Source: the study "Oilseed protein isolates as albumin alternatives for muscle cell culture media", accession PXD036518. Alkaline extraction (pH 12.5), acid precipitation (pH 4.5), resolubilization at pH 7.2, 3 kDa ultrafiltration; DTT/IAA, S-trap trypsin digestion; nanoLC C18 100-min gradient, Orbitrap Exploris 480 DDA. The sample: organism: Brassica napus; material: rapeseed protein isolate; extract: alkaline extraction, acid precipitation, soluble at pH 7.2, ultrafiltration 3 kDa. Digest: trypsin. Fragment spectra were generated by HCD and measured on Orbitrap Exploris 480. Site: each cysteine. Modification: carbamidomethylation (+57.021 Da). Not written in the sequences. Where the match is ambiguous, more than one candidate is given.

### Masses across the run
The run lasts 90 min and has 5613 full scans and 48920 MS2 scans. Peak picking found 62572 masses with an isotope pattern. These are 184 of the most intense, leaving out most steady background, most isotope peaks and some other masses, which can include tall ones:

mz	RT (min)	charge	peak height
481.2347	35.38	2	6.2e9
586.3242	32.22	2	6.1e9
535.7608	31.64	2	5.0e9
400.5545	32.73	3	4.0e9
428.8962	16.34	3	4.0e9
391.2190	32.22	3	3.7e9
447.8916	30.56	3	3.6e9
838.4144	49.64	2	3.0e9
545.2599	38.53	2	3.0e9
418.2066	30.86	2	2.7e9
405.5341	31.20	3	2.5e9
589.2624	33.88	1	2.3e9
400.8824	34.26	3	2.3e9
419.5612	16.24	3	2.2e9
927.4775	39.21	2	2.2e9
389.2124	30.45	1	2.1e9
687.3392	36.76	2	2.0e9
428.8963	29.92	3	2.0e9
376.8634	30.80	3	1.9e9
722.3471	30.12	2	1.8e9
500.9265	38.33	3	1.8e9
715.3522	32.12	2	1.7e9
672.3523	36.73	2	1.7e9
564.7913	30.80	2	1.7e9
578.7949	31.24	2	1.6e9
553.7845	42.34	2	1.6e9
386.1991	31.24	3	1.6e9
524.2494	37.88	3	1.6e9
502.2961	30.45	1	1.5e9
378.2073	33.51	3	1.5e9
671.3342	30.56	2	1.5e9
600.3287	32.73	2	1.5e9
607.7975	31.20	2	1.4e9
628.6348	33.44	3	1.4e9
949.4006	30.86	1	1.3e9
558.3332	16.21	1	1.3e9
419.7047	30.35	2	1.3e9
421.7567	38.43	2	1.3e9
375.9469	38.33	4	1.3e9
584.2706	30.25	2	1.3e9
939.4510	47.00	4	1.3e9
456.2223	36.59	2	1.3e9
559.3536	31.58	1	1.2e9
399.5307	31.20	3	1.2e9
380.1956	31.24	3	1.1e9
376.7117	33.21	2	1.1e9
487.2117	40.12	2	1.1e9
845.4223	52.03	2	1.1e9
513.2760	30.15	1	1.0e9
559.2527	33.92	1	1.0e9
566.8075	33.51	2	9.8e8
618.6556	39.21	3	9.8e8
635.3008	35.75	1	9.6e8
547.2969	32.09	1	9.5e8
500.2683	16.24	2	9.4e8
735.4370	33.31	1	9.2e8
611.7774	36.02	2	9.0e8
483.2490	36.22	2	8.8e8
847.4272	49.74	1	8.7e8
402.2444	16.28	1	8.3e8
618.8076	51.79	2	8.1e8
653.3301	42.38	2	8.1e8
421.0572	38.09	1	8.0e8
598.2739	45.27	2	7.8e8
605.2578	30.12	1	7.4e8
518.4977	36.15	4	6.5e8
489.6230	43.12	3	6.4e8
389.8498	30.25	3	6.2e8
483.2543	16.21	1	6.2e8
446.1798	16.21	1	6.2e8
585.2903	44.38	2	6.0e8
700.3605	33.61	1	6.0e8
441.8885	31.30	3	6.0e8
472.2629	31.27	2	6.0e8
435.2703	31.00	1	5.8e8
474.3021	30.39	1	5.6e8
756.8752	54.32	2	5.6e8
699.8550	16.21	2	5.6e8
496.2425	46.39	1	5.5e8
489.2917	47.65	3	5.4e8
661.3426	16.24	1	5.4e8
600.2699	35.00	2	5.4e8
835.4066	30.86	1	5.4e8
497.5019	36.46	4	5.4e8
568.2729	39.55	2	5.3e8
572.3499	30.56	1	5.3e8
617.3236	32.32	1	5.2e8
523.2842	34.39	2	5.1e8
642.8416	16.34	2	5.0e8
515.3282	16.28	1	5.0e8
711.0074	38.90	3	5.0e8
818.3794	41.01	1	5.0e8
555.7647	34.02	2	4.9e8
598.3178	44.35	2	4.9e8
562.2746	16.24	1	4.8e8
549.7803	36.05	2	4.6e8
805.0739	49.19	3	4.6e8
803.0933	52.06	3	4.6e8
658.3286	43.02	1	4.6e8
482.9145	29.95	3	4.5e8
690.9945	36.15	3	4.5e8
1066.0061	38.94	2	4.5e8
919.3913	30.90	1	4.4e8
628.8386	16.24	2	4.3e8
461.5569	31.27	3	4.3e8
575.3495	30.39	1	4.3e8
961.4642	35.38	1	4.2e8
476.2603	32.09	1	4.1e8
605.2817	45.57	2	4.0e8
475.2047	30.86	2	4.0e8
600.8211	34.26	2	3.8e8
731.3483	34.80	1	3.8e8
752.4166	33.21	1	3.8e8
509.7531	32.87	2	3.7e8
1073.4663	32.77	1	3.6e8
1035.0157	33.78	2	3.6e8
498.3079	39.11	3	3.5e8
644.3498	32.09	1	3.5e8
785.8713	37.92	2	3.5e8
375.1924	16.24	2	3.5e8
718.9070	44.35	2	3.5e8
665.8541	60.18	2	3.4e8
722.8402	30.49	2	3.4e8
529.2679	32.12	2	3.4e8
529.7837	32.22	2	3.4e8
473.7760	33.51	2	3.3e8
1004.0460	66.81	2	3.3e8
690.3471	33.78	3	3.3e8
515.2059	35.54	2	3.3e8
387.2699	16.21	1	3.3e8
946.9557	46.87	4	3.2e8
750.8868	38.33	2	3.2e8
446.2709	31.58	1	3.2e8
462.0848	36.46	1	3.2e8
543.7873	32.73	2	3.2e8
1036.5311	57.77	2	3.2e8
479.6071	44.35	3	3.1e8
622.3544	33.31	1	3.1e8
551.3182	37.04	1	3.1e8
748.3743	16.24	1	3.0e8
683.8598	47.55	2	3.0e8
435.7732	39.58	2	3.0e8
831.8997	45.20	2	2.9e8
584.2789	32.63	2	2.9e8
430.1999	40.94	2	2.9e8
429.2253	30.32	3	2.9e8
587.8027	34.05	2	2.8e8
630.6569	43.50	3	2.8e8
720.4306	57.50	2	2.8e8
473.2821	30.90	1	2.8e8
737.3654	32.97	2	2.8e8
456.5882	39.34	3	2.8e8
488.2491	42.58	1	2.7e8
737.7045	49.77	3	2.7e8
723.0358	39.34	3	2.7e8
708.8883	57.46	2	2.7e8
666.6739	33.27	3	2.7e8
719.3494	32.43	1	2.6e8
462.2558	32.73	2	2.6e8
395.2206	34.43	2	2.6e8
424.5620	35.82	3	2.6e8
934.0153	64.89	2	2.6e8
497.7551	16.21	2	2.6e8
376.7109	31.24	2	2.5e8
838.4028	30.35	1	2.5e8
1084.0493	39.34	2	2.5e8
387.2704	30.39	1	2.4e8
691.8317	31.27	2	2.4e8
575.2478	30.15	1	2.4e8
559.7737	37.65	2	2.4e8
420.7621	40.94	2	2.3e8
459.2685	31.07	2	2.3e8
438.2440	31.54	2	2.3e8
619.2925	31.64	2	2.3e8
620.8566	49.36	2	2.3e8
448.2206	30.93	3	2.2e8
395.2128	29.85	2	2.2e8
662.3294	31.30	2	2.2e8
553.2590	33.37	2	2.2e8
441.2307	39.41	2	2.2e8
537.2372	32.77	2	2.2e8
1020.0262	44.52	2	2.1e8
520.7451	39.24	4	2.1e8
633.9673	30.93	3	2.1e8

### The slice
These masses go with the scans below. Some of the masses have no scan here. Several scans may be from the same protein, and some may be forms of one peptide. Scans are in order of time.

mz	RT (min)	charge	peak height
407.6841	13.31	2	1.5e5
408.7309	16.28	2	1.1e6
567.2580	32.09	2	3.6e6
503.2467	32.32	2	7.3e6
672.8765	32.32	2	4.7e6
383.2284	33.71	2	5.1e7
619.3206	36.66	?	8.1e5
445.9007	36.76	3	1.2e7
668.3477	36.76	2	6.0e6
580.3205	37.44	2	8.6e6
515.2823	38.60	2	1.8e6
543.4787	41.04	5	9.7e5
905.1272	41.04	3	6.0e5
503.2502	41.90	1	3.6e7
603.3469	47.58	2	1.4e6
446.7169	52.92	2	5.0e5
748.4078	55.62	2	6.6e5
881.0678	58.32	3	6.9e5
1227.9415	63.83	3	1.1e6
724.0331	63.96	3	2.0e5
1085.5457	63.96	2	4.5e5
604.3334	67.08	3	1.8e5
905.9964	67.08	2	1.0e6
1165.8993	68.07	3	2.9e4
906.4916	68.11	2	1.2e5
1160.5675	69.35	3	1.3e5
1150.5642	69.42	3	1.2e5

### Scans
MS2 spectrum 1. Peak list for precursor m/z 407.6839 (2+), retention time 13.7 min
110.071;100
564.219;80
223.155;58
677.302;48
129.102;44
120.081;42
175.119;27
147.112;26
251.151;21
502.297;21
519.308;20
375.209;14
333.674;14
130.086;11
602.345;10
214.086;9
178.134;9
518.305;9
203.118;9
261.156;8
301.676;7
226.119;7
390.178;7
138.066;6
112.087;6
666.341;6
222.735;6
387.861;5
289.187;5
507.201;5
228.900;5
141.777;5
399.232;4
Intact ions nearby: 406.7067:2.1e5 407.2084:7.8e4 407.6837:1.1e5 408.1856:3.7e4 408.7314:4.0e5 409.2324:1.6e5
Suggested sequence: HIGGCDR
Probability: 80%
Also possible: other (prob. 20%)
Source protein: hypothetical protein (DARMORV10_C09P09040.1, A0A816IQ29), if the peptide is right
Interpreted peaks: 110.071 = immonium H | 112.087 = immonium R-NH3 | 175.119 = y1 | 223.155 = a2 | 251.151 = b2 | 507.201 = y4 | 564.219 = y5 | 677.302 = y6

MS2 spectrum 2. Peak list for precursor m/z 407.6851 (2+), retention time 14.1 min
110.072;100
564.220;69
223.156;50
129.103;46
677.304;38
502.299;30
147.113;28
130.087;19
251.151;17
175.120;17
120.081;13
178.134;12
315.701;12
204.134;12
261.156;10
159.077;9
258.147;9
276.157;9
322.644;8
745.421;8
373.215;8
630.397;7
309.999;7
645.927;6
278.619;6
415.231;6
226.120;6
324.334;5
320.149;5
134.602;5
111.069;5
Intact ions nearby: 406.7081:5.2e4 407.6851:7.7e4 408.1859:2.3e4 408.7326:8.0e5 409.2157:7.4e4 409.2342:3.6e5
Suggested sequence: HIGGCDR
Probability: 85%
Also possible: other (prob. 15%)
Source protein: hypothetical protein (DARMORV10_C09P09040.1, A0A816IQ29)
Interpreted peaks: 110.072 = immonium H | 175.120 = y1 | 223.156 = a2 | 251.151 = b2 | 564.220 = y5 | 677.304 = y6

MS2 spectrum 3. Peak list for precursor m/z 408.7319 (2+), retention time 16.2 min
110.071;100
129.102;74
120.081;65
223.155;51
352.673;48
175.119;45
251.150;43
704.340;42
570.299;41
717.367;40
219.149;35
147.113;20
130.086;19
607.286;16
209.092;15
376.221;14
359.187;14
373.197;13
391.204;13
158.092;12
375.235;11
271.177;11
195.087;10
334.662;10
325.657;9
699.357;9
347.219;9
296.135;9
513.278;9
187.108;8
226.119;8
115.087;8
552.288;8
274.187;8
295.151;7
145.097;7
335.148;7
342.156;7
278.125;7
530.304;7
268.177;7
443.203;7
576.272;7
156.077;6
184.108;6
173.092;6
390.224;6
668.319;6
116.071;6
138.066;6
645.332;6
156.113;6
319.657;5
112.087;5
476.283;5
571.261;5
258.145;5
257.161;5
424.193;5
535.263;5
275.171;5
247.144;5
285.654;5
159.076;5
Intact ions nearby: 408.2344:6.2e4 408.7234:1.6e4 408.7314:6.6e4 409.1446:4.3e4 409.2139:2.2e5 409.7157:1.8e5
Suggested sequence: no confident match

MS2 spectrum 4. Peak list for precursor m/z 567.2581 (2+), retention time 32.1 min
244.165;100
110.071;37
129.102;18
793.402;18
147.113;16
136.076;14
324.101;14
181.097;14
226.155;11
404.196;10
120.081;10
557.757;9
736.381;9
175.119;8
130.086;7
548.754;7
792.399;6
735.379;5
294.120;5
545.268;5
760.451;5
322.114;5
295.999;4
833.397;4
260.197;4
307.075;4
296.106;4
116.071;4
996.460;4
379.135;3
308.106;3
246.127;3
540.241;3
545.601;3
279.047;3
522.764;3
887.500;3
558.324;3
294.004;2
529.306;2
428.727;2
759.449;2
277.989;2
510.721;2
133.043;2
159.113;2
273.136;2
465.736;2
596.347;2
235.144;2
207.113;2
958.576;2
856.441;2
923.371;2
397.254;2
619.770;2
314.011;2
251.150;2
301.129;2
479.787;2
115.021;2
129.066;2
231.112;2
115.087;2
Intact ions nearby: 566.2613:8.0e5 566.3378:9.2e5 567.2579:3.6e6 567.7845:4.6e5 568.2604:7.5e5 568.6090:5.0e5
Suggested sequence: no reliable match

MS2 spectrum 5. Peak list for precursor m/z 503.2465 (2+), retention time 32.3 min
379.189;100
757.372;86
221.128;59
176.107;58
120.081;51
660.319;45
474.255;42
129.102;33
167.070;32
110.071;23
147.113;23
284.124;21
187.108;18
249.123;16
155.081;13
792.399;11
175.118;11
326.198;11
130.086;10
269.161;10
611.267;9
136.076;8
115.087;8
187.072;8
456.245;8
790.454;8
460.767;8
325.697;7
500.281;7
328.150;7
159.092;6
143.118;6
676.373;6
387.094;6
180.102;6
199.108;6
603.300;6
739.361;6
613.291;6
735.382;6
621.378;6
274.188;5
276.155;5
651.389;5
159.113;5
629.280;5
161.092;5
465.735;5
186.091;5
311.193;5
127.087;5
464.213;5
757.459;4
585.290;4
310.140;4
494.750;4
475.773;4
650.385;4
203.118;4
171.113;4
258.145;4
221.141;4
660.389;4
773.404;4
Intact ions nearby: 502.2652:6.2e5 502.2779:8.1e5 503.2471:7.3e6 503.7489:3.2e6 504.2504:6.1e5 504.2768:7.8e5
Suggested sequence: FTPGEPTEK
Probability: 95%
Source protein: HVA22-like protein (BnaA02g33420D, A0A078GW77)
Interpreted peaks: 120.081 = immonium F | 127.087 = internal PG-CO | 129.102 = y1-H2O | 130.086 = y1-NH3 | 147.113 = y1 | 155.081 = internal PG | 171.113 = internal TP-CO | 187.072 = internal GE | 199.108 = internal TP | 221.128 = a2 | 249.123 = b2 | 258.145 = y2-H2O | 276.155 = y2 | 284.124 = internal PGE | 310.140 = internal EPT-H2O | 328.150 = internal EPT | 379.189 = y7²⁺ | 456.245 = y4-H2O | 474.255 = y4 | 585.290 = y5-H2O | 603.300 = y5 | 611.267 = internal PGEPTE | 660.319 = y6 | 739.361 = y7-H2O | 757.372 = y7

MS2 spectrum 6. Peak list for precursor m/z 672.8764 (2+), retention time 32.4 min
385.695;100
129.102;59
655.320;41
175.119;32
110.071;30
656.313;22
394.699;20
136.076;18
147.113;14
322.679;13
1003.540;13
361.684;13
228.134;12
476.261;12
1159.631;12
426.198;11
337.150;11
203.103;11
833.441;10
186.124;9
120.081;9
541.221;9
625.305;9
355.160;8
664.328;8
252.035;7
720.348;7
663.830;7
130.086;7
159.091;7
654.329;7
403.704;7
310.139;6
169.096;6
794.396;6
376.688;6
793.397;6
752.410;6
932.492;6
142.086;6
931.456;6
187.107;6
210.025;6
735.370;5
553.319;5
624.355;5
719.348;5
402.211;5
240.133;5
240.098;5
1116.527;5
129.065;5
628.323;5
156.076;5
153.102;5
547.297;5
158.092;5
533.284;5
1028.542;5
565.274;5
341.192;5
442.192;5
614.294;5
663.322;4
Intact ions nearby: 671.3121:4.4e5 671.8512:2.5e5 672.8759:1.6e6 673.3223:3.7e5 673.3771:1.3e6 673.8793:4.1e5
Suggested sequence: GKGVAVLNSSEGVK
Probability: 90%
Source protein: Superoxide dismutase [Cu-Zn] (DARMORV10_A06P05730.1, A0A816S8K4)
Interpreted peaks: 129.102 = y1-H2O | 130.086 = y1-NH3 | 147.113 = y1 | 169.096 = b2-NH3 | 186.124 = b2 | 720.348 = y7 | 833.441 = y8 | 932.492 = y9 | 1003.540 = y10 | 1159.631 = y12

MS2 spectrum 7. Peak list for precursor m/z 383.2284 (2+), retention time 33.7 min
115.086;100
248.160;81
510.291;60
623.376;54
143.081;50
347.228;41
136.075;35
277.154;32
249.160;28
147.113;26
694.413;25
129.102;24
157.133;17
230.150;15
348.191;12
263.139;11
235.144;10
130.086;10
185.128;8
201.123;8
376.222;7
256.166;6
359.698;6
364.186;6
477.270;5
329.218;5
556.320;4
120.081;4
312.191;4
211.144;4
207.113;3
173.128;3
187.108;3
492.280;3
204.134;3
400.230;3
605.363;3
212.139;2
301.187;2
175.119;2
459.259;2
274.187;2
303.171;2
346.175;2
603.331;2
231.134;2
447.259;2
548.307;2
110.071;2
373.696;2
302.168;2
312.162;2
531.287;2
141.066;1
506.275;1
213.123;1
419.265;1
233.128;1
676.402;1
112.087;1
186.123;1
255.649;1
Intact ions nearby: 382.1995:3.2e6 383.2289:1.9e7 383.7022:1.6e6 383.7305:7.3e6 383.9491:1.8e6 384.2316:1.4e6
Suggested sequence: AAISYLK
Probability: 25%
Also possible: AAISYIK (prob. 25%); AALSYLK (prob. 25%); AAIYSLK (prob. 5%); other (prob. 20%)
Source protein: hypothetical protein (DARMORV10_A05P20550.1, A0A816U2P8), if the peptide is right
Interpreted peaks under the best match: 115.086 = a2 | 129.102 = y1-H2O | 130.086 = y1-NH3 | 136.075 = immonium Y | 143.081 = b2 | 147.113 = y1 | 157.133 = internal AI-CO | 173.128 = internal IS-CO | 185.128 = internal AI | 201.123 = internal IS | 249.160 = internal YL-CO | 255.649 = y4²⁺ | 256.166 = b3 | 277.154 = internal YL | 312.191 = y5²⁺ | 346.175 = internal ISY-H2O | 364.186 = internal ISY | 477.270 = internal ISYL | 492.280 = y4-H2O | 510.291 = y4 | 605.363 = y5-H2O | 623.376 = y5 | 676.402 = y6-H2O | 694.413 = y6

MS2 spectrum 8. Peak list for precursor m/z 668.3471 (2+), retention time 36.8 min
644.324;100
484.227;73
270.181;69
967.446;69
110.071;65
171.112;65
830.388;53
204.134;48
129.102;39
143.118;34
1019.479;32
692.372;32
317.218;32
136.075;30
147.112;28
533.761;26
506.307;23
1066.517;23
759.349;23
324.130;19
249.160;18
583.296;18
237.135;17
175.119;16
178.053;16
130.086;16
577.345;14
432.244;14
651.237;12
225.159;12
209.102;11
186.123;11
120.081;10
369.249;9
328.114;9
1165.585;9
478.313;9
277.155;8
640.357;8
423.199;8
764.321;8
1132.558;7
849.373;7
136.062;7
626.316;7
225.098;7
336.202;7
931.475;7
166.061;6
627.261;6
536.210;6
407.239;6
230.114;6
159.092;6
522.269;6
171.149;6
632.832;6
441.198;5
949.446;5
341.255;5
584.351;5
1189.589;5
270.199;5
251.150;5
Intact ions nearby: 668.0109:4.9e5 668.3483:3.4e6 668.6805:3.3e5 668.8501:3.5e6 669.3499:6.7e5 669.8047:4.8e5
Suggested sequence: AVVVHADPDDLGK
Probability: 99%
Source protein: Superoxide dismutase [Cu-Zn] (DARMORV10_A06P05730.1, A0A816S8K4)
Interpreted peaks: 110.071 = immonium H | 129.102 = y1-H2O | 130.086 = y1-NH3 | 143.118 = a2 | 147.112 = y1 | 171.112 = b2 | 186.123 = y2-H2O | 204.134 = y2 | 209.102 = internal HA | 237.135 = internal VH | 270.181 = b3 | 317.218 = y3 | 324.130 = internal HAD | 328.114 = internal DPD | 336.202 = internal VVH | 341.255 = a4 | 369.249 = b4 | 407.239 = internal VVHA | 423.199 = internal VHAD | 432.244 = y4 | 441.198 = internal PDDL | 478.313 = a5 | 484.227 = y9²⁺ | 506.307 = b5 | 533.761 = y10²⁺ | 577.345 = b6 | 583.296 = y11²⁺ | 626.316 = y6-H2O | 632.832 = y12²⁺ | 644.324 = y6 | 692.372 = b7 | 759.349 = y7 | 830.388 = y8 | 967.446 = y9 | 1019.479 = b10 | 1066.517 = y10 | 1132.558 = b11 | 1165.585 = y11 | 1189.589 = b12

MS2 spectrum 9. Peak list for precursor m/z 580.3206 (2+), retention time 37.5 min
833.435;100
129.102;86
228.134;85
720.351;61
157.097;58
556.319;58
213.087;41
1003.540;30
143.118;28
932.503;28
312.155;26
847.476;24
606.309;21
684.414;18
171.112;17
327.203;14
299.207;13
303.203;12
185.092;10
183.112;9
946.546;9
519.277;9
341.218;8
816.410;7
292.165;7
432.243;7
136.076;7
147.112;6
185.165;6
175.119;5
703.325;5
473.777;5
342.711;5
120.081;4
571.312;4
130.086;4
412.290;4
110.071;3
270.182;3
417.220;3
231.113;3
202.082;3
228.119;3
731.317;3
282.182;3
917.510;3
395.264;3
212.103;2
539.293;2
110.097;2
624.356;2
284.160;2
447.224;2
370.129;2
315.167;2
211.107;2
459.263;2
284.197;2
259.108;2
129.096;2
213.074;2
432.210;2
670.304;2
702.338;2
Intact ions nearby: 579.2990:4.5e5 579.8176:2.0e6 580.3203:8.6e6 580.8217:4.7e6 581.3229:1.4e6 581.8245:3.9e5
Compared with scan 6, the neutral mass is about 185.11 Da lighter. Recurring here: that scan's y1, y7, y8, y9 and y10.
Suggested sequence: GVAVLNSSEGVK
Probability: 99%
Source protein: Superoxide dismutase [Cu-Zn] (DARMORV10_A06P05730.1, A0A816S8K4)
Interpreted peaks: 129.102 = a2 | 130.086 = y1-NH3 | 143.118 = internal VA-CO | 147.112 = y1 | 157.097 = b2 | 171.112 = internal VA | 202.082 = internal NS | 228.134 = b3 | 270.182 = internal VAV | 284.197 = internal AVL | 299.207 = a4 | 303.203 = y3 | 315.167 = internal LNS | 327.203 = b4 | 417.220 = y8²⁺ | 432.243 = y4 | 519.277 = y5 | 571.312 = precursor-H2O²⁺ | 606.309 = y6 | 702.338 = y7-H2O | 703.325 = y7-NH3 | 720.351 = y7 | 816.410 = y8-NH3 | 833.435 = y8 | 932.503 = y9 | 1003.540 = y10

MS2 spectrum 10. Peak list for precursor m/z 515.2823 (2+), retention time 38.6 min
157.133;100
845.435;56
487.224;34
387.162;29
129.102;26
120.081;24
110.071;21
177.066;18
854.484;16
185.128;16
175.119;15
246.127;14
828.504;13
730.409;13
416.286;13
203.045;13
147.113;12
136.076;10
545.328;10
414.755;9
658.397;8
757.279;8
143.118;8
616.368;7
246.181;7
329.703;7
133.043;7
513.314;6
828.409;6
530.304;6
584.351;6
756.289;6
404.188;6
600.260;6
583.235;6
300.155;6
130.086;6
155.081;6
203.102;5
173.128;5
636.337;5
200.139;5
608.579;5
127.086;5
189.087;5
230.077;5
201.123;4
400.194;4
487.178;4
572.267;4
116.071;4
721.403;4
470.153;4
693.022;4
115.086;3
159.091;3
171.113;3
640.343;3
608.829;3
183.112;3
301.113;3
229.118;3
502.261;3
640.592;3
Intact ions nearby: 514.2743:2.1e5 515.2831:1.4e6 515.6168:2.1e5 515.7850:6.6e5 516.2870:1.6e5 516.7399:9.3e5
Suggested sequence: AIDNAEGLVK
Probability: 99%
Source protein: Leghemoglobin reductase (FLBR, Q41219, Glycine max)
Interpreted peaks: 129.102 = y1-H2O | 130.086 = y1-NH3 | 147.113 = y1 | 157.133 = a2 | 185.128 = b2 | 246.181 = y2 | 300.155 = b3 | 301.113 = internal DNA | 416.286 = y4 | 545.328 = y5 | 616.368 = y6 | 730.409 = y7 | 828.409 = y8-NH3 | 845.435 = y8

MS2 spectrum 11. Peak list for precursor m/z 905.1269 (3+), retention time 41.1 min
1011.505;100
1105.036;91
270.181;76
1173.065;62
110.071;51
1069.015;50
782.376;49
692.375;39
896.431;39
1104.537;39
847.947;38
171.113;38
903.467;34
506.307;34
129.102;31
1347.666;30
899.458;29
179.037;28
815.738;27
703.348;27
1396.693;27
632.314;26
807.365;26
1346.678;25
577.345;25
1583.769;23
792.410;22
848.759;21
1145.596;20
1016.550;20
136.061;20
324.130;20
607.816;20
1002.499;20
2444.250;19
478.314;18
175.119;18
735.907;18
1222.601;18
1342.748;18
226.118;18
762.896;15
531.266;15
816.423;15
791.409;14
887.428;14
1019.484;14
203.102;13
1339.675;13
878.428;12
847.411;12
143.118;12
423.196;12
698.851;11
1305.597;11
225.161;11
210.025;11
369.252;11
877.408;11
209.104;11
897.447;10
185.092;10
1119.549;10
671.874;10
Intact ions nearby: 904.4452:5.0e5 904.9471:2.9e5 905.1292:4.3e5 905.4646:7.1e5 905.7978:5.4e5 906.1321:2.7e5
Compared with scan 8, this peptide measures about 1377.68 Da heavier. The peaks in common include scan 8's b2, b3, b4, b5, b6, b7 and b10. Moved by the same mass, divided by the ion's charge: that scan's y9²⁺ to 1173.065 (y24²⁺ here), y10²⁺ to 1222.601 (y25²⁺ here).
Suggested sequence: AVVVHADPDDLGKGGHELSLATGNAGGR
Probability: 99%
Source protein: Superoxide dismutase [Cu-Zn] (DARMORV10_A06P05730.1, A0A816S8K4)
Interpreted peaks: 110.071 = immonium H | 143.118 = a2 | 171.113 = b2 | 175.119 = y1 | 209.104 = internal HA | 270.181 = b3 | 324.130 = internal HAD | 369.252 = b4 | 423.196 = internal VHAD | 478.314 = a5 | 506.307 = b5 | 531.266 = y6 | 577.345 = b6 | 632.314 = y7 | 692.375 = b7 | 698.851 = y15²⁺ | 703.348 = y8 | 762.896 = y16²⁺ | 791.409 = y17²⁺ | 816.423 = y9 | 847.947 = y18²⁺ | 897.447 = b18-NH3²⁺ | 899.458 = precursor-NH3³⁺ | 903.467 = y10 | 1002.499 = y21-H2O²⁺ | 1011.505 = y21²⁺ | 1016.550 = y11 | 1019.484 = b10 | 1069.015 = y22²⁺ | 1104.537 = y23²⁺ | 1105.036 = y23²⁺ isotope | 1145.596 = y12 | 1173.065 = y24²⁺ | 1222.601 = y25²⁺ | 1339.675 = y14 | 1396.693 = y15

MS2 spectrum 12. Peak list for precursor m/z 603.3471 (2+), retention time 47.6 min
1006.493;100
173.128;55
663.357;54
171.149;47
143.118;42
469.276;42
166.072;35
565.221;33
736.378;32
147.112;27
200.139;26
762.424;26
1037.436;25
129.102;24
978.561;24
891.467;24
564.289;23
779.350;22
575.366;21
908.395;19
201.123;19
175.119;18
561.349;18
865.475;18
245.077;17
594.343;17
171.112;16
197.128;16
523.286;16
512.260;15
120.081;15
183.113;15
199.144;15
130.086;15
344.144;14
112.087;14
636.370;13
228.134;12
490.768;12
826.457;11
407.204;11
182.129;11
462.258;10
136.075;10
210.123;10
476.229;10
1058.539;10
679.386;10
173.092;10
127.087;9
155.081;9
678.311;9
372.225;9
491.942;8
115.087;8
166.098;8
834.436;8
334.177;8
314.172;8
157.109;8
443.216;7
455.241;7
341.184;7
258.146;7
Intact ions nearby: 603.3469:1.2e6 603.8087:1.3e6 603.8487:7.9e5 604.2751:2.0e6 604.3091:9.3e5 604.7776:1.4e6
Suggested sequence: QVLTQLGATFK
Probability: 99%
Source protein: hypothetical protein (DARMORV10_C09P09040.1, A0A816IQ29)
Interpreted peaks: 120.081 = immonium F | 129.102 = y1-H2O | 130.086 = y1-NH3 | 147.112 = y1 | 200.139 = a2 | 210.123 = b2-H2O | 228.134 = b2 | 523.286 = y5 | 594.343 = precursor-H2O²⁺ | 636.370 = y6 | 865.475 = y8 | 978.561 = y9

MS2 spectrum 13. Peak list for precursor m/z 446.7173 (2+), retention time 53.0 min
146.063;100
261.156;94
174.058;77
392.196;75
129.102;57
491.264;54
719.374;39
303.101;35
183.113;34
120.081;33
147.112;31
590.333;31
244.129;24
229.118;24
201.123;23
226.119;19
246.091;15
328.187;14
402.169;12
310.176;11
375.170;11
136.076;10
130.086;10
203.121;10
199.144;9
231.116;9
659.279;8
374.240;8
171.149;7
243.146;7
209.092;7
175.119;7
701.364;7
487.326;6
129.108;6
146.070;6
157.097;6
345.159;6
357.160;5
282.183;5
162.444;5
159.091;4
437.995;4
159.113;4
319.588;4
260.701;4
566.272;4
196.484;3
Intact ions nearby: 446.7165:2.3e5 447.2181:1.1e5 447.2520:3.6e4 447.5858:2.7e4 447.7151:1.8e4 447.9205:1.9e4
Suggested sequence: no reliable match

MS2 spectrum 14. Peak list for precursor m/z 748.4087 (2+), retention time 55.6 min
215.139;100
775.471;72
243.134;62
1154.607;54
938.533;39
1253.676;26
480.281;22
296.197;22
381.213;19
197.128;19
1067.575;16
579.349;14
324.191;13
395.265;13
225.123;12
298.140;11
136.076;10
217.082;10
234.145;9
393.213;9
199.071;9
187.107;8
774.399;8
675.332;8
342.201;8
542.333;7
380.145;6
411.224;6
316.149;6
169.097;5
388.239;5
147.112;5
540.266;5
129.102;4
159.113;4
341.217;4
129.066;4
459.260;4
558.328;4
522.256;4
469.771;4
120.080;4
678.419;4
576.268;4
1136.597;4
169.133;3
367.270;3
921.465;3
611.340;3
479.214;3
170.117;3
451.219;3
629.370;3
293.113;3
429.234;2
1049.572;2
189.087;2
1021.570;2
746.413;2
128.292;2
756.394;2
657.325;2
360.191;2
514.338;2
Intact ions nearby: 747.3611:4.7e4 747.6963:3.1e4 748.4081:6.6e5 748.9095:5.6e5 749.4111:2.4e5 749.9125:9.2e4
Suggested sequence: EIVSEYPVVVFSK
Probability: 99%
Source protein: hypothetical protein (DARMORV10_C09P09040.1, A0A816IQ29)
Interpreted peaks: 120.080 = immonium F | 129.102 = y1-H2O | 136.076 = immonium Y | 147.112 = y1 | 159.113 = internal VS-CO | 169.097 = internal VS-H2O | 169.133 = internal PV-CO | 187.107 = internal VS | 189.087 = internal SE-CO | 197.128 = internal PV | 199.071 = internal SE-H2O | 215.139 = a2 | 217.082 = internal SE | 225.123 = b2-H2O | 234.145 = y2 | 243.134 = b2 | 293.113 = internal EY | 296.197 = internal PVV | 298.140 = internal VSE-H2O | 316.149 = internal VSE | 324.191 = b3-H2O | 342.201 = b3 | 360.191 = internal YPV | 380.145 = internal SEY | 381.213 = y3 | 388.239 = y7²⁺ | 395.265 = internal PVVV | 411.224 = b4-H2O | 429.234 = b4 | 459.260 = internal YPVV | 469.771 = y8²⁺ | 479.214 = internal VSEY | 480.281 = y4 | 540.266 = b5-H2O | 542.333 = internal PVVVF | 579.349 = y5 | 678.419 = y6 | 775.471 = y7 | 938.533 = y8 | 1049.572 = y9-H2O | 1067.575 = y9 | 1136.597 = y10-H2O | 1154.607 = y10 | 1253.676 = y11

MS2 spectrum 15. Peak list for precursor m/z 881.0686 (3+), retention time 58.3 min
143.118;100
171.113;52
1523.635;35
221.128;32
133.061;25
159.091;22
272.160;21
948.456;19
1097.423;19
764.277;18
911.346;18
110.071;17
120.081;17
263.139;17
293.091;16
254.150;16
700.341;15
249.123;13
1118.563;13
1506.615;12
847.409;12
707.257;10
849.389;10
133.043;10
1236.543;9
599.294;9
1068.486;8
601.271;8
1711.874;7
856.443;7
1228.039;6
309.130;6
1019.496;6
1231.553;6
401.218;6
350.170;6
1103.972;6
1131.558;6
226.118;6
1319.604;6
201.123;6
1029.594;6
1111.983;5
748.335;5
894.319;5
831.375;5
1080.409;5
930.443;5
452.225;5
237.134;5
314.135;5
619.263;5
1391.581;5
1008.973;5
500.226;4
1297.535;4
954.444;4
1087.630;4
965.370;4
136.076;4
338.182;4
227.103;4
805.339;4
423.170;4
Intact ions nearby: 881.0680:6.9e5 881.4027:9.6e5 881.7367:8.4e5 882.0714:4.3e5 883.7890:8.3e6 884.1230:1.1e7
Suggested sequence: not identified

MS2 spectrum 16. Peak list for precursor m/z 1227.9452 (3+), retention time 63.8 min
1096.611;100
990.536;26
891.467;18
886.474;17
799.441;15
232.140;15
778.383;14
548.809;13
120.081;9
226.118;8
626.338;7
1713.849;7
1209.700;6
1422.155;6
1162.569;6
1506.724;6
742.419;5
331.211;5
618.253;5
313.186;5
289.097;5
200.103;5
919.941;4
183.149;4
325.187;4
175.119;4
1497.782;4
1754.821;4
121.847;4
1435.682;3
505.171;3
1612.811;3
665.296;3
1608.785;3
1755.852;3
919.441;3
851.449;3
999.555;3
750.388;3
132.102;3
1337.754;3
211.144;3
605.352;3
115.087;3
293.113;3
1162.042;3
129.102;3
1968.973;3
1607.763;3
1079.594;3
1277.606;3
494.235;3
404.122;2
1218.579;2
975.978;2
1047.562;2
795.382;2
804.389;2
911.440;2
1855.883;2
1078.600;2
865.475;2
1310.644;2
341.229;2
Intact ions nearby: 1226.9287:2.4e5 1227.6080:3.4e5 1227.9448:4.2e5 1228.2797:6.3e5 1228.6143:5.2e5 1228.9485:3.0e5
Suggested sequence: HAGDLGNIIVGDDGTATFTITDCQIPLSGPNSIVGR
Probability: 99%
Source protein: Superoxide dismutase [Cu-Zn] (DARMORV10_A06P05730.1, A0A816S8K4)
Interpreted peaks: 120.081 = immonium F | 175.119 = y1 | 183.149 = internal IP-CO | 211.144 = internal IP | 232.140 = y2 | 289.097 = internal CQ | 331.211 = y3 | 404.122 = internal DCQ | 494.235 = b5 | 505.171 = internal TDCQ | 548.809 = y11²⁺ | 605.352 = y12²⁺ | 665.296 = b7 | 742.419 = y7 | 750.388 = a8 | 778.383 = b8 | 795.382 = b17-H2O²⁺ | 799.441 = y8 | 804.389 = b17²⁺ | 886.474 = y9 | 891.467 = b9 | 919.441 = b19-H2O²⁺ | 919.941 = b19-H2O²⁺ isotope | 975.978 = b20-H2O²⁺ | 990.536 = b10 | 999.555 = y10 | 1047.562 = b11 | 1078.600 = y11-H2O | 1079.594 = y11-H2O isotope | 1096.611 = y11 | 1209.700 = y12 | 1277.606 = b13 | 1337.754 = y13 | 1435.682 = b15 | 1497.782 = y14 | 1506.724 = b16 | 1607.763 = b17 | 1612.811 = y15 | 1713.849 = y16 | 1754.821 = b18 | 1855.883 = b19 | 1968.973 = b20

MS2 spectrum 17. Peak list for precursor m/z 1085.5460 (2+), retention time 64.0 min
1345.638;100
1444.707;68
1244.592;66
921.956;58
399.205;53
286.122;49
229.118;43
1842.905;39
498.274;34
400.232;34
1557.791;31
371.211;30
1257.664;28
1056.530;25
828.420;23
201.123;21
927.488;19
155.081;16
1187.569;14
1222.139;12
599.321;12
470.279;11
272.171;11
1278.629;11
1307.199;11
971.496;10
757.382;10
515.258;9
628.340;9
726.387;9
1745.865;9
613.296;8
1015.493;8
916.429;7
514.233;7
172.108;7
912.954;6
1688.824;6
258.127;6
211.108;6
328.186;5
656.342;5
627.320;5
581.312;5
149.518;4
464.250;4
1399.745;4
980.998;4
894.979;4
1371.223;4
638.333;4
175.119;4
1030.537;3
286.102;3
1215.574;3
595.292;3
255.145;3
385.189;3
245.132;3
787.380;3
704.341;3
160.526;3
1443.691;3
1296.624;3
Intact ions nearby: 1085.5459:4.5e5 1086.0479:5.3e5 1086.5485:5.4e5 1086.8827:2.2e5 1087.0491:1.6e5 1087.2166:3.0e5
Suggested sequence: EVVPGMIVTGMEVAEIDGAPR
Probability: 99%
Source protein: Thiamine thiazole synthase, chloroplastic (THI1, A0A817B648)
Interpreted peaks: 155.081 = internal PG | 175.119 = y1 | 201.123 = a2 | 211.108 = b2-H2O | 229.118 = b2 | 245.132 = internal MI | 255.145 = y2-NH3 | 272.171 = y2 | 286.122 = internal PGM | 328.186 = b3 | 385.189 = internal VPGM | 399.205 = internal PGMI | 400.232 = y4 | 464.250 = b5-H2O | 498.274 = internal PGMIV | 515.258 = y5 | 595.292 = b6-H2O | 599.321 = internal PGMIVT | 613.296 = b6 | 628.340 = y6 | 726.387 = b7 | 757.382 = y7 | 828.420 = y8 | 912.954 = y18-H2O²⁺ | 921.956 = y18²⁺ | 927.488 = y9 | 971.496 = y19²⁺ | 1056.530 = y10 | 1187.569 = y11 | 1244.592 = y12 | 1345.638 = y13 | 1444.707 = y14 | 1557.791 = y15 | 1688.824 = y16 | 1745.865 = y17 | 1842.905 = y18

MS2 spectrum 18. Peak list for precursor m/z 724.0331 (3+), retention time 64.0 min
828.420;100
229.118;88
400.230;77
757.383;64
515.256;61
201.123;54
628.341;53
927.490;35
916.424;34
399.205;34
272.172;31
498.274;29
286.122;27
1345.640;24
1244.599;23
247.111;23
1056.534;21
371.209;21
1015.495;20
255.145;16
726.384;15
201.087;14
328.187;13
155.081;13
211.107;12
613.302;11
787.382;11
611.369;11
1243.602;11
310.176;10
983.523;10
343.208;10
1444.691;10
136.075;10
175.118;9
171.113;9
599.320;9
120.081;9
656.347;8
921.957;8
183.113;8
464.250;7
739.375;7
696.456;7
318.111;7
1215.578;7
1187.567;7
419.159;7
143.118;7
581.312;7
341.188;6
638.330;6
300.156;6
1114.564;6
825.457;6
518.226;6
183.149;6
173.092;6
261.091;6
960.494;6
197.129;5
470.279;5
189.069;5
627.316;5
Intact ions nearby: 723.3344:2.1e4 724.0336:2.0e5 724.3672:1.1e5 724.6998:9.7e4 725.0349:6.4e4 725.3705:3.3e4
Same neutral mass as scan 17, in a different charge state and at about the same time. Recurring here: scan 17's y7, y8, y9, y10, y11, y12, y13 and y18²⁺.
Suggested sequence: EVVPGMIVTGMEVAEIDGAPR
Probability: 99%
Source protein: Thiamine thiazole synthase, chloroplastic (THI1, A0A817B648)
Interpreted peaks: 143.118 = internal VA-CO | 155.081 = internal PG | 171.113 = internal VA | 173.092 = internal AE-CO | 175.118 = y1 | 189.069 = internal GM | 197.129 = internal VP | 201.087 = internal AE | 201.123 = a2 | 211.107 = b2-H2O | 229.118 = b2 | 255.145 = y2-NH3 | 261.091 = internal ME | 272.172 = y2 | 286.122 = internal PGM | 300.156 = internal EVA | 310.176 = b3-H2O | 318.111 = internal GME | 328.187 = b3 | 343.208 = y3 | 399.205 = internal PGMI | 400.230 = y4 | 419.159 = internal TGME | 464.250 = y9²⁺ | 498.274 = internal PGMIV | 515.256 = y5 | 599.320 = internal PGMIVT | 613.302 = b6 | 628.341 = y6 | 726.384 = b7 | 739.375 = y7-H2O | 757.383 = y7 | 825.457 = b8 | 828.420 = y8 | 921.957 = y18²⁺ | 927.490 = y9 | 983.523 = b10 | 1056.534 = y10 | 1114.564 = b11 | 1187.567 = y11 | 1243.602 = b12 | 1244.599 = y12 | 1345.640 = y13

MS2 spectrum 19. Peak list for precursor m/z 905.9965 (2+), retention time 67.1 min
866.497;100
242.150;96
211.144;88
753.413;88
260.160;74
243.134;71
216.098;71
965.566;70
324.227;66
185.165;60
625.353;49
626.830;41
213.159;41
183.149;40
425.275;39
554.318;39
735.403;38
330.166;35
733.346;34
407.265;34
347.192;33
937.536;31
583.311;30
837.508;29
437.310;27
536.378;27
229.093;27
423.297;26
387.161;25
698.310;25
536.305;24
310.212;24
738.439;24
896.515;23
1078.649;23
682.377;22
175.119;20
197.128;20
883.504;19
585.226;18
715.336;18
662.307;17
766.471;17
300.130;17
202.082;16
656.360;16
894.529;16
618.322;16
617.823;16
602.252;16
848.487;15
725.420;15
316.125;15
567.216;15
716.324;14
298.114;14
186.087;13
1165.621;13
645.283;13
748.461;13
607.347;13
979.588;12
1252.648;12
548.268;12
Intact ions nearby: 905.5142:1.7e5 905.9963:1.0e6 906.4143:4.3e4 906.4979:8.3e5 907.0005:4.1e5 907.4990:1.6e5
Suggested sequence: LVPLLTEAGAIANNSSQL
Probability: 99%
Source protein: hypothetical protein (DARMORV10_C09P09040.1, A0A816IQ29)
Interpreted peaks: 185.165 = a2 | 213.159 = b2 | 242.150 = y2-H2O | 243.134 = y2-NH3 | 260.160 = y2 | 298.114 = internal NNS-H2O | 300.130 = internal ANN | 310.212 = b3 | 316.125 = internal NNS | 324.227 = internal PLL | 330.166 = y3-NH3 | 347.192 = y3 | 387.161 = internal ANNS | 423.297 = b4 | 425.275 = internal PLLT | 536.378 = b5 | 548.268 = y5 | 554.318 = internal PLLTE | 625.353 = internal PLLTEA | 645.283 = y6-NH3 | 662.307 = y6 | 715.336 = y7-H2O | 716.324 = y7-NH3 | 733.346 = y7 | 748.461 = b7-H2O | 766.471 = b7 | 837.508 = b8 | 894.529 = b9 | 965.566 = b10 | 1078.649 = b11

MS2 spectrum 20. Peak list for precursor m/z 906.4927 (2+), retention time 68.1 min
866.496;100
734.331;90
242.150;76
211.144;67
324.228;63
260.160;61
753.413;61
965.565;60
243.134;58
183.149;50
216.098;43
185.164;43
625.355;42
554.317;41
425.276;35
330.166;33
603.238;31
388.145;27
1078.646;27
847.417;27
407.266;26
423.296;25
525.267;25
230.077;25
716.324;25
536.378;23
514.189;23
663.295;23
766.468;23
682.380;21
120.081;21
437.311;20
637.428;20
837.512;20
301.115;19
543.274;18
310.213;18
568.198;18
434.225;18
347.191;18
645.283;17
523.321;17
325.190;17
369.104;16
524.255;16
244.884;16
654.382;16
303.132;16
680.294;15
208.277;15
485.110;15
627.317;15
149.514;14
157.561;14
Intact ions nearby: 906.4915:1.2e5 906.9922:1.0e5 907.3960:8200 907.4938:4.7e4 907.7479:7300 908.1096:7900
Compared with scan 19, this peptide measures about 0.99 Da heavier. Shared peaks include that scan's b4, b5, b7, b8, b10, b11, y2 and y3. Shifted by that mass: scan 19's y6 to 663.295, y7 to 734.331.
Suggested sequence: LVPLLTEAGAIAN(+0.98)NSSQL
Probability: 55%
Also possible: LVPLLTEAGAIANN(+0.98)SSQL (prob. 40%)
These differ only in where the modification sits.
Source protein: hypothetical protein (DARMORV10_C09P09040.1, A0A816IQ29)
Interpreted peaks under the best match: 185.164 = a2 | 242.150 = y2-H2O | 243.134 = y2-NH3 | 260.160 = y2 | 301.115 = internal AN(+0.98)N | 303.132 = internal SSQ | 310.213 = b3 | 324.228 = internal PLL | 330.166 = y3-NH3 | 347.191 = y3 | 388.145 = internal AN(+0.98)NS | 423.296 = b4 | 425.276 = internal PLLT | 434.225 = y4 | 536.378 = b5 | 554.317 = internal PLLTE | 625.355 = internal PLLTEA | 637.428 = b6 | 645.283 = y6-H2O | 663.295 = y6 | 716.324 = y7-H2O | 734.331 = y7 | 766.468 = b7 | 837.512 = b8 | 847.417 = y8 | 965.565 = b10 | 1078.646 = b11

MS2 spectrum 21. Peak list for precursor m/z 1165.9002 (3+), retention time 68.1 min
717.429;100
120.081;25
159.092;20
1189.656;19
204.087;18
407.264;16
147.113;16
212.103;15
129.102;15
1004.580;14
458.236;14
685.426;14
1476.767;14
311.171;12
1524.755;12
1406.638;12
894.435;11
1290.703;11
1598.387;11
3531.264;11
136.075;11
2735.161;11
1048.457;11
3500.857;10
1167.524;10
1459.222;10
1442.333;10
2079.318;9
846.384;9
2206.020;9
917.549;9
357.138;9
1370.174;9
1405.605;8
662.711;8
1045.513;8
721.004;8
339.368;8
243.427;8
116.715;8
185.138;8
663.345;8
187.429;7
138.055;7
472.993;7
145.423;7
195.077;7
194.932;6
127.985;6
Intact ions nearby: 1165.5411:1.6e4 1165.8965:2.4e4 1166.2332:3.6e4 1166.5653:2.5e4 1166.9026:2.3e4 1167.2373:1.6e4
Suggested sequence: VLELDEM(+15.99)SDGGEIQSALSEWTGQSTVPNVFIK
Probability: 90%
Source protein: a variant or close relative of hypothetical protein (DARMORV10_C09P09040.1, A0A816IQ29)
Interpreted peaks: 120.081 = immonium F | 129.102 = y1-H2O | 147.113 = y1 | 159.092 = immonium W | 212.103 = internal PN | 311.171 = internal VPN | 407.264 = y3 | 458.236 = internal PNVF | 717.429 = y6 | 846.384 = b7 | 917.549 = y8 | 1004.580 = y9 | 1048.457 = b9 | 1189.656 = y11 | 1290.703 = y12 | 1476.767 = y13 | 2206.020 = b20

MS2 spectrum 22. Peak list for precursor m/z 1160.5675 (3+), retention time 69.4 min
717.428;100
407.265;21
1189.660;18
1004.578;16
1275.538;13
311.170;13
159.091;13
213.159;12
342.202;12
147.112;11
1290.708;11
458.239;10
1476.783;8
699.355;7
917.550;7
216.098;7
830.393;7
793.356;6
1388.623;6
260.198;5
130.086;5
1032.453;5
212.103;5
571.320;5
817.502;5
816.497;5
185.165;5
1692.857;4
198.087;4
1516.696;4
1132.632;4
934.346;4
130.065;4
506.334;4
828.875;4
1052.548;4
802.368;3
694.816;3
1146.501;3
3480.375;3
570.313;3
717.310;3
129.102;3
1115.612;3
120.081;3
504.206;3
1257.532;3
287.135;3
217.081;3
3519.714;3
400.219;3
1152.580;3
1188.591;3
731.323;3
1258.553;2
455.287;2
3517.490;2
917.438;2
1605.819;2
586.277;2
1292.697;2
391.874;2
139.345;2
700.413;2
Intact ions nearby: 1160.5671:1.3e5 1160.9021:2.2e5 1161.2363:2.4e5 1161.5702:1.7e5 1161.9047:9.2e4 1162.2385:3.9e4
Relative to scan 21, the neutral mass is about 16.00 Da lighter. Recurring here: scan 21's y1, y3, y6, y8, y9, y11, y12 and y13. Moved by the same mass: that scan's b7 to 830.393, b9 to 1032.453.
Suggested sequence: VLELDEMSDGGEIQSALSEWTGQSTVPNVFIK
Probability: 99%
Source protein: a variant or close relative of hypothetical protein (DARMORV10_C09P09040.1, A0A816IQ29)
Interpreted peaks: 120.081 = immonium F | 129.102 = y1-H2O | 130.086 = y1-NH3 | 147.112 = y1 | 159.091 = immonium W | 185.165 = a2 | 198.087 = internal QS-H2O | 212.103 = internal PN | 213.159 = b2 | 216.098 = internal QS | 217.081 = internal SE | 260.198 = y2 | 287.135 = internal QSA | 311.170 = internal VPN | 342.202 = b3 | 400.219 = internal IQSA | 407.265 = y3 | 455.287 = b4 | 458.239 = internal PNVF | 504.206 = internal SEWT | 506.334 = y4 | 570.313 = b5 | 571.320 = internal PNVFI | 699.355 = b6 | 717.428 = y6 | 816.497 = y7 | 817.502 = y7 isotope | 830.393 = b7 | 917.550 = y8 | 1004.578 = y9 | 1032.453 = b9 | 1115.612 = y10-NH3 | 1132.632 = y10 | 1146.501 = b11 | 1189.660 = y11 | 1257.532 = b12-H2O | 1275.538 = b12 | 1290.708 = y12 | 1388.623 = b13 | 1476.783 = y13 | 1516.696 = b14 | 1605.819 = y14 | 1692.857 = y15

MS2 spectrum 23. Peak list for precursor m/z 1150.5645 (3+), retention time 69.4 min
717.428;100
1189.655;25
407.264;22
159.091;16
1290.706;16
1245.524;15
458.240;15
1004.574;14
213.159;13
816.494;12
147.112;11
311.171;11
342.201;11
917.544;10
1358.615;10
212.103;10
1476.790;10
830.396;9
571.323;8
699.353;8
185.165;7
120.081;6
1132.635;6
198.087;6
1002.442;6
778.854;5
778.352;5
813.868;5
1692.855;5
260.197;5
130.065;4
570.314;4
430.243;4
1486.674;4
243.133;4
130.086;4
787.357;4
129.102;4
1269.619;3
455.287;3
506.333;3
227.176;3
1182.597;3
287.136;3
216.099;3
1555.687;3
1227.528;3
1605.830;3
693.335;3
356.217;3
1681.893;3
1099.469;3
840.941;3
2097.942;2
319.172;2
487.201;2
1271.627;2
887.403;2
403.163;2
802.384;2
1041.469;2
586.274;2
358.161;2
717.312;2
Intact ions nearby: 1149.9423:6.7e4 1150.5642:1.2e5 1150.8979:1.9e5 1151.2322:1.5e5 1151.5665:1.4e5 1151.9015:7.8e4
Suggested sequence: VLELDEMGDGGEIQSALSEWTGQSTVPNVFIK
Probability: 99%
Source protein: hypothetical protein (DARMORV10_C09P09040.1, A0A816IQ29)
Interpreted peaks: 120.081 = immonium F | 129.102 = y1-H2O | 130.086 = y1-NH3 | 147.112 = y1 | 159.091 = immonium W | 185.165 = a2 | 198.087 = internal QS-H2O | 212.103 = internal PN | 213.159 = b2 | 216.099 = internal QS | 243.133 = internal LE | 260.197 = y2 | 287.136 = internal QSA | 311.171 = internal VPN | 342.201 = b3 | 356.217 = internal LEL | 358.161 = internal ELD | 403.163 = internal SEW | 407.264 = y3 | 455.287 = b4 | 458.240 = internal PNVF | 487.201 = internal ELDE | 506.333 = y4 | 570.314 = b5 | 571.323 = internal PNVFI | 699.353 = b6 | 717.428 = y6 | 816.494 = y7 | 830.396 = b7 | 917.544 = y8 | 1002.442 = b9 | 1004.574 = y9 | 1132.635 = y10 | 1189.655 = y11 | 1227.528 = b12-H2O | 1245.524 = b12 | 1290.706 = y12 | 1358.615 = b13 | 1476.790 = y13 | 1486.674 = b14 | 1555.687 = b15-H2O | 1605.830 = y14 | 1692.855 = y15

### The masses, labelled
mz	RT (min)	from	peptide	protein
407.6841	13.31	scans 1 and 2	HIGGCDR	hypothetical protein (A0A816IQ29)
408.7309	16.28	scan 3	unknown	-
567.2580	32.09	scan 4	unknown	-
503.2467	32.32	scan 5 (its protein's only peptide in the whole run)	FTPGEPTEK	HVA22-like protein (A0A078GW77) (rests on one peptide)
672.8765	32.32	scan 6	GKGVAVLNSSEGVK	Superoxide dismutase [Cu-Zn] (A0A816S8K4)
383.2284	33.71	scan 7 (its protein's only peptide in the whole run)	AAISYLK (only a guess)	hypothetical protein (A0A816U2P8), if the peptide is right (rests on one peptide)
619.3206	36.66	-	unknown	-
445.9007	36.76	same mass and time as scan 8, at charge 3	AVVVHADPDDLGK	Superoxide dismutase [Cu-Zn] (A0A816S8K4)
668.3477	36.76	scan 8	AVVVHADPDDLGK	Superoxide dismutase [Cu-Zn] (A0A816S8K4)
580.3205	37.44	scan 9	GVAVLNSSEGVK	Superoxide dismutase [Cu-Zn] (A0A816S8K4)
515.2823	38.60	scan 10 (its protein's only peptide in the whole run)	AIDNAEGLVK	FLBR (rests on one peptide)
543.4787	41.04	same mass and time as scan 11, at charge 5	AVVVHADPDDLGKGGHELSLATGNAGGR	Superoxide dismutase [Cu-Zn] (A0A816S8K4)
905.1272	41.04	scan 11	AVVVHADPDDLGKGGHELSLATGNAGGR	Superoxide dismutase [Cu-Zn] (A0A816S8K4)
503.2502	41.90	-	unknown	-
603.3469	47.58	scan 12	QVLTQLGATFK	hypothetical protein (A0A816IQ29)
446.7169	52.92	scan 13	unknown	-
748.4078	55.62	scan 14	EIVSEYPVVVFSK	hypothetical protein (A0A816IQ29)
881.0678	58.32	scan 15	unknown	-
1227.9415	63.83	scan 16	HAGDLGNIIVGDDGTATFTITDCQIPLSGPNSIVGR	Superoxide dismutase [Cu-Zn] (A0A816S8K4)
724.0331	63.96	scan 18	EVVPGMIVTGMEVAEIDGAPR	THI1
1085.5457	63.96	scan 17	EVVPGMIVTGMEVAEIDGAPR	THI1
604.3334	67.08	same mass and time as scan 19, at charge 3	LVPLLTEAGAIANNSSQL	hypothetical protein (A0A816IQ29)
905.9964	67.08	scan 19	LVPLLTEAGAIANNSSQL	hypothetical protein (A0A816IQ29)
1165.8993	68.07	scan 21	VLELDEM(+15.99)SDGGEIQSALSEWTGQSTVPNVFIK	a variant or close relative of hypothetical protein (A0A816IQ29)
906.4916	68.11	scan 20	LVPLLTEAGAIAN(+0.98)NSSQL (site uncertain)	hypothetical protein (A0A816IQ29)
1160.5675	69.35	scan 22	VLELDEMSDGGEIQSALSEWTGQSTVPNVFIK	a variant or close relative of hypothetical protein (A0A816IQ29)
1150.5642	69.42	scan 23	VLELDEMGDGGEIQSALSEWTGQSTVPNVFIK	hypothetical protein (A0A816IQ29)

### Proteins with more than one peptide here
- Scans 2, 12, 14, 19, 20, 21, 22 and 23: 6 peptides of hypothetical protein (DARMORV10_C09P09040.1, A0A816IQ29) or of its close relatives. Scan 1 may belong here too.
- Scans 6, 8, 9, 11 and 16: 5 peptides of Superoxide dismutase [Cu-Zn] (DARMORV10_A06P05730.1, A0A816S8K4). These scans cover residues 2-15 and 79-142 of its 390 residues.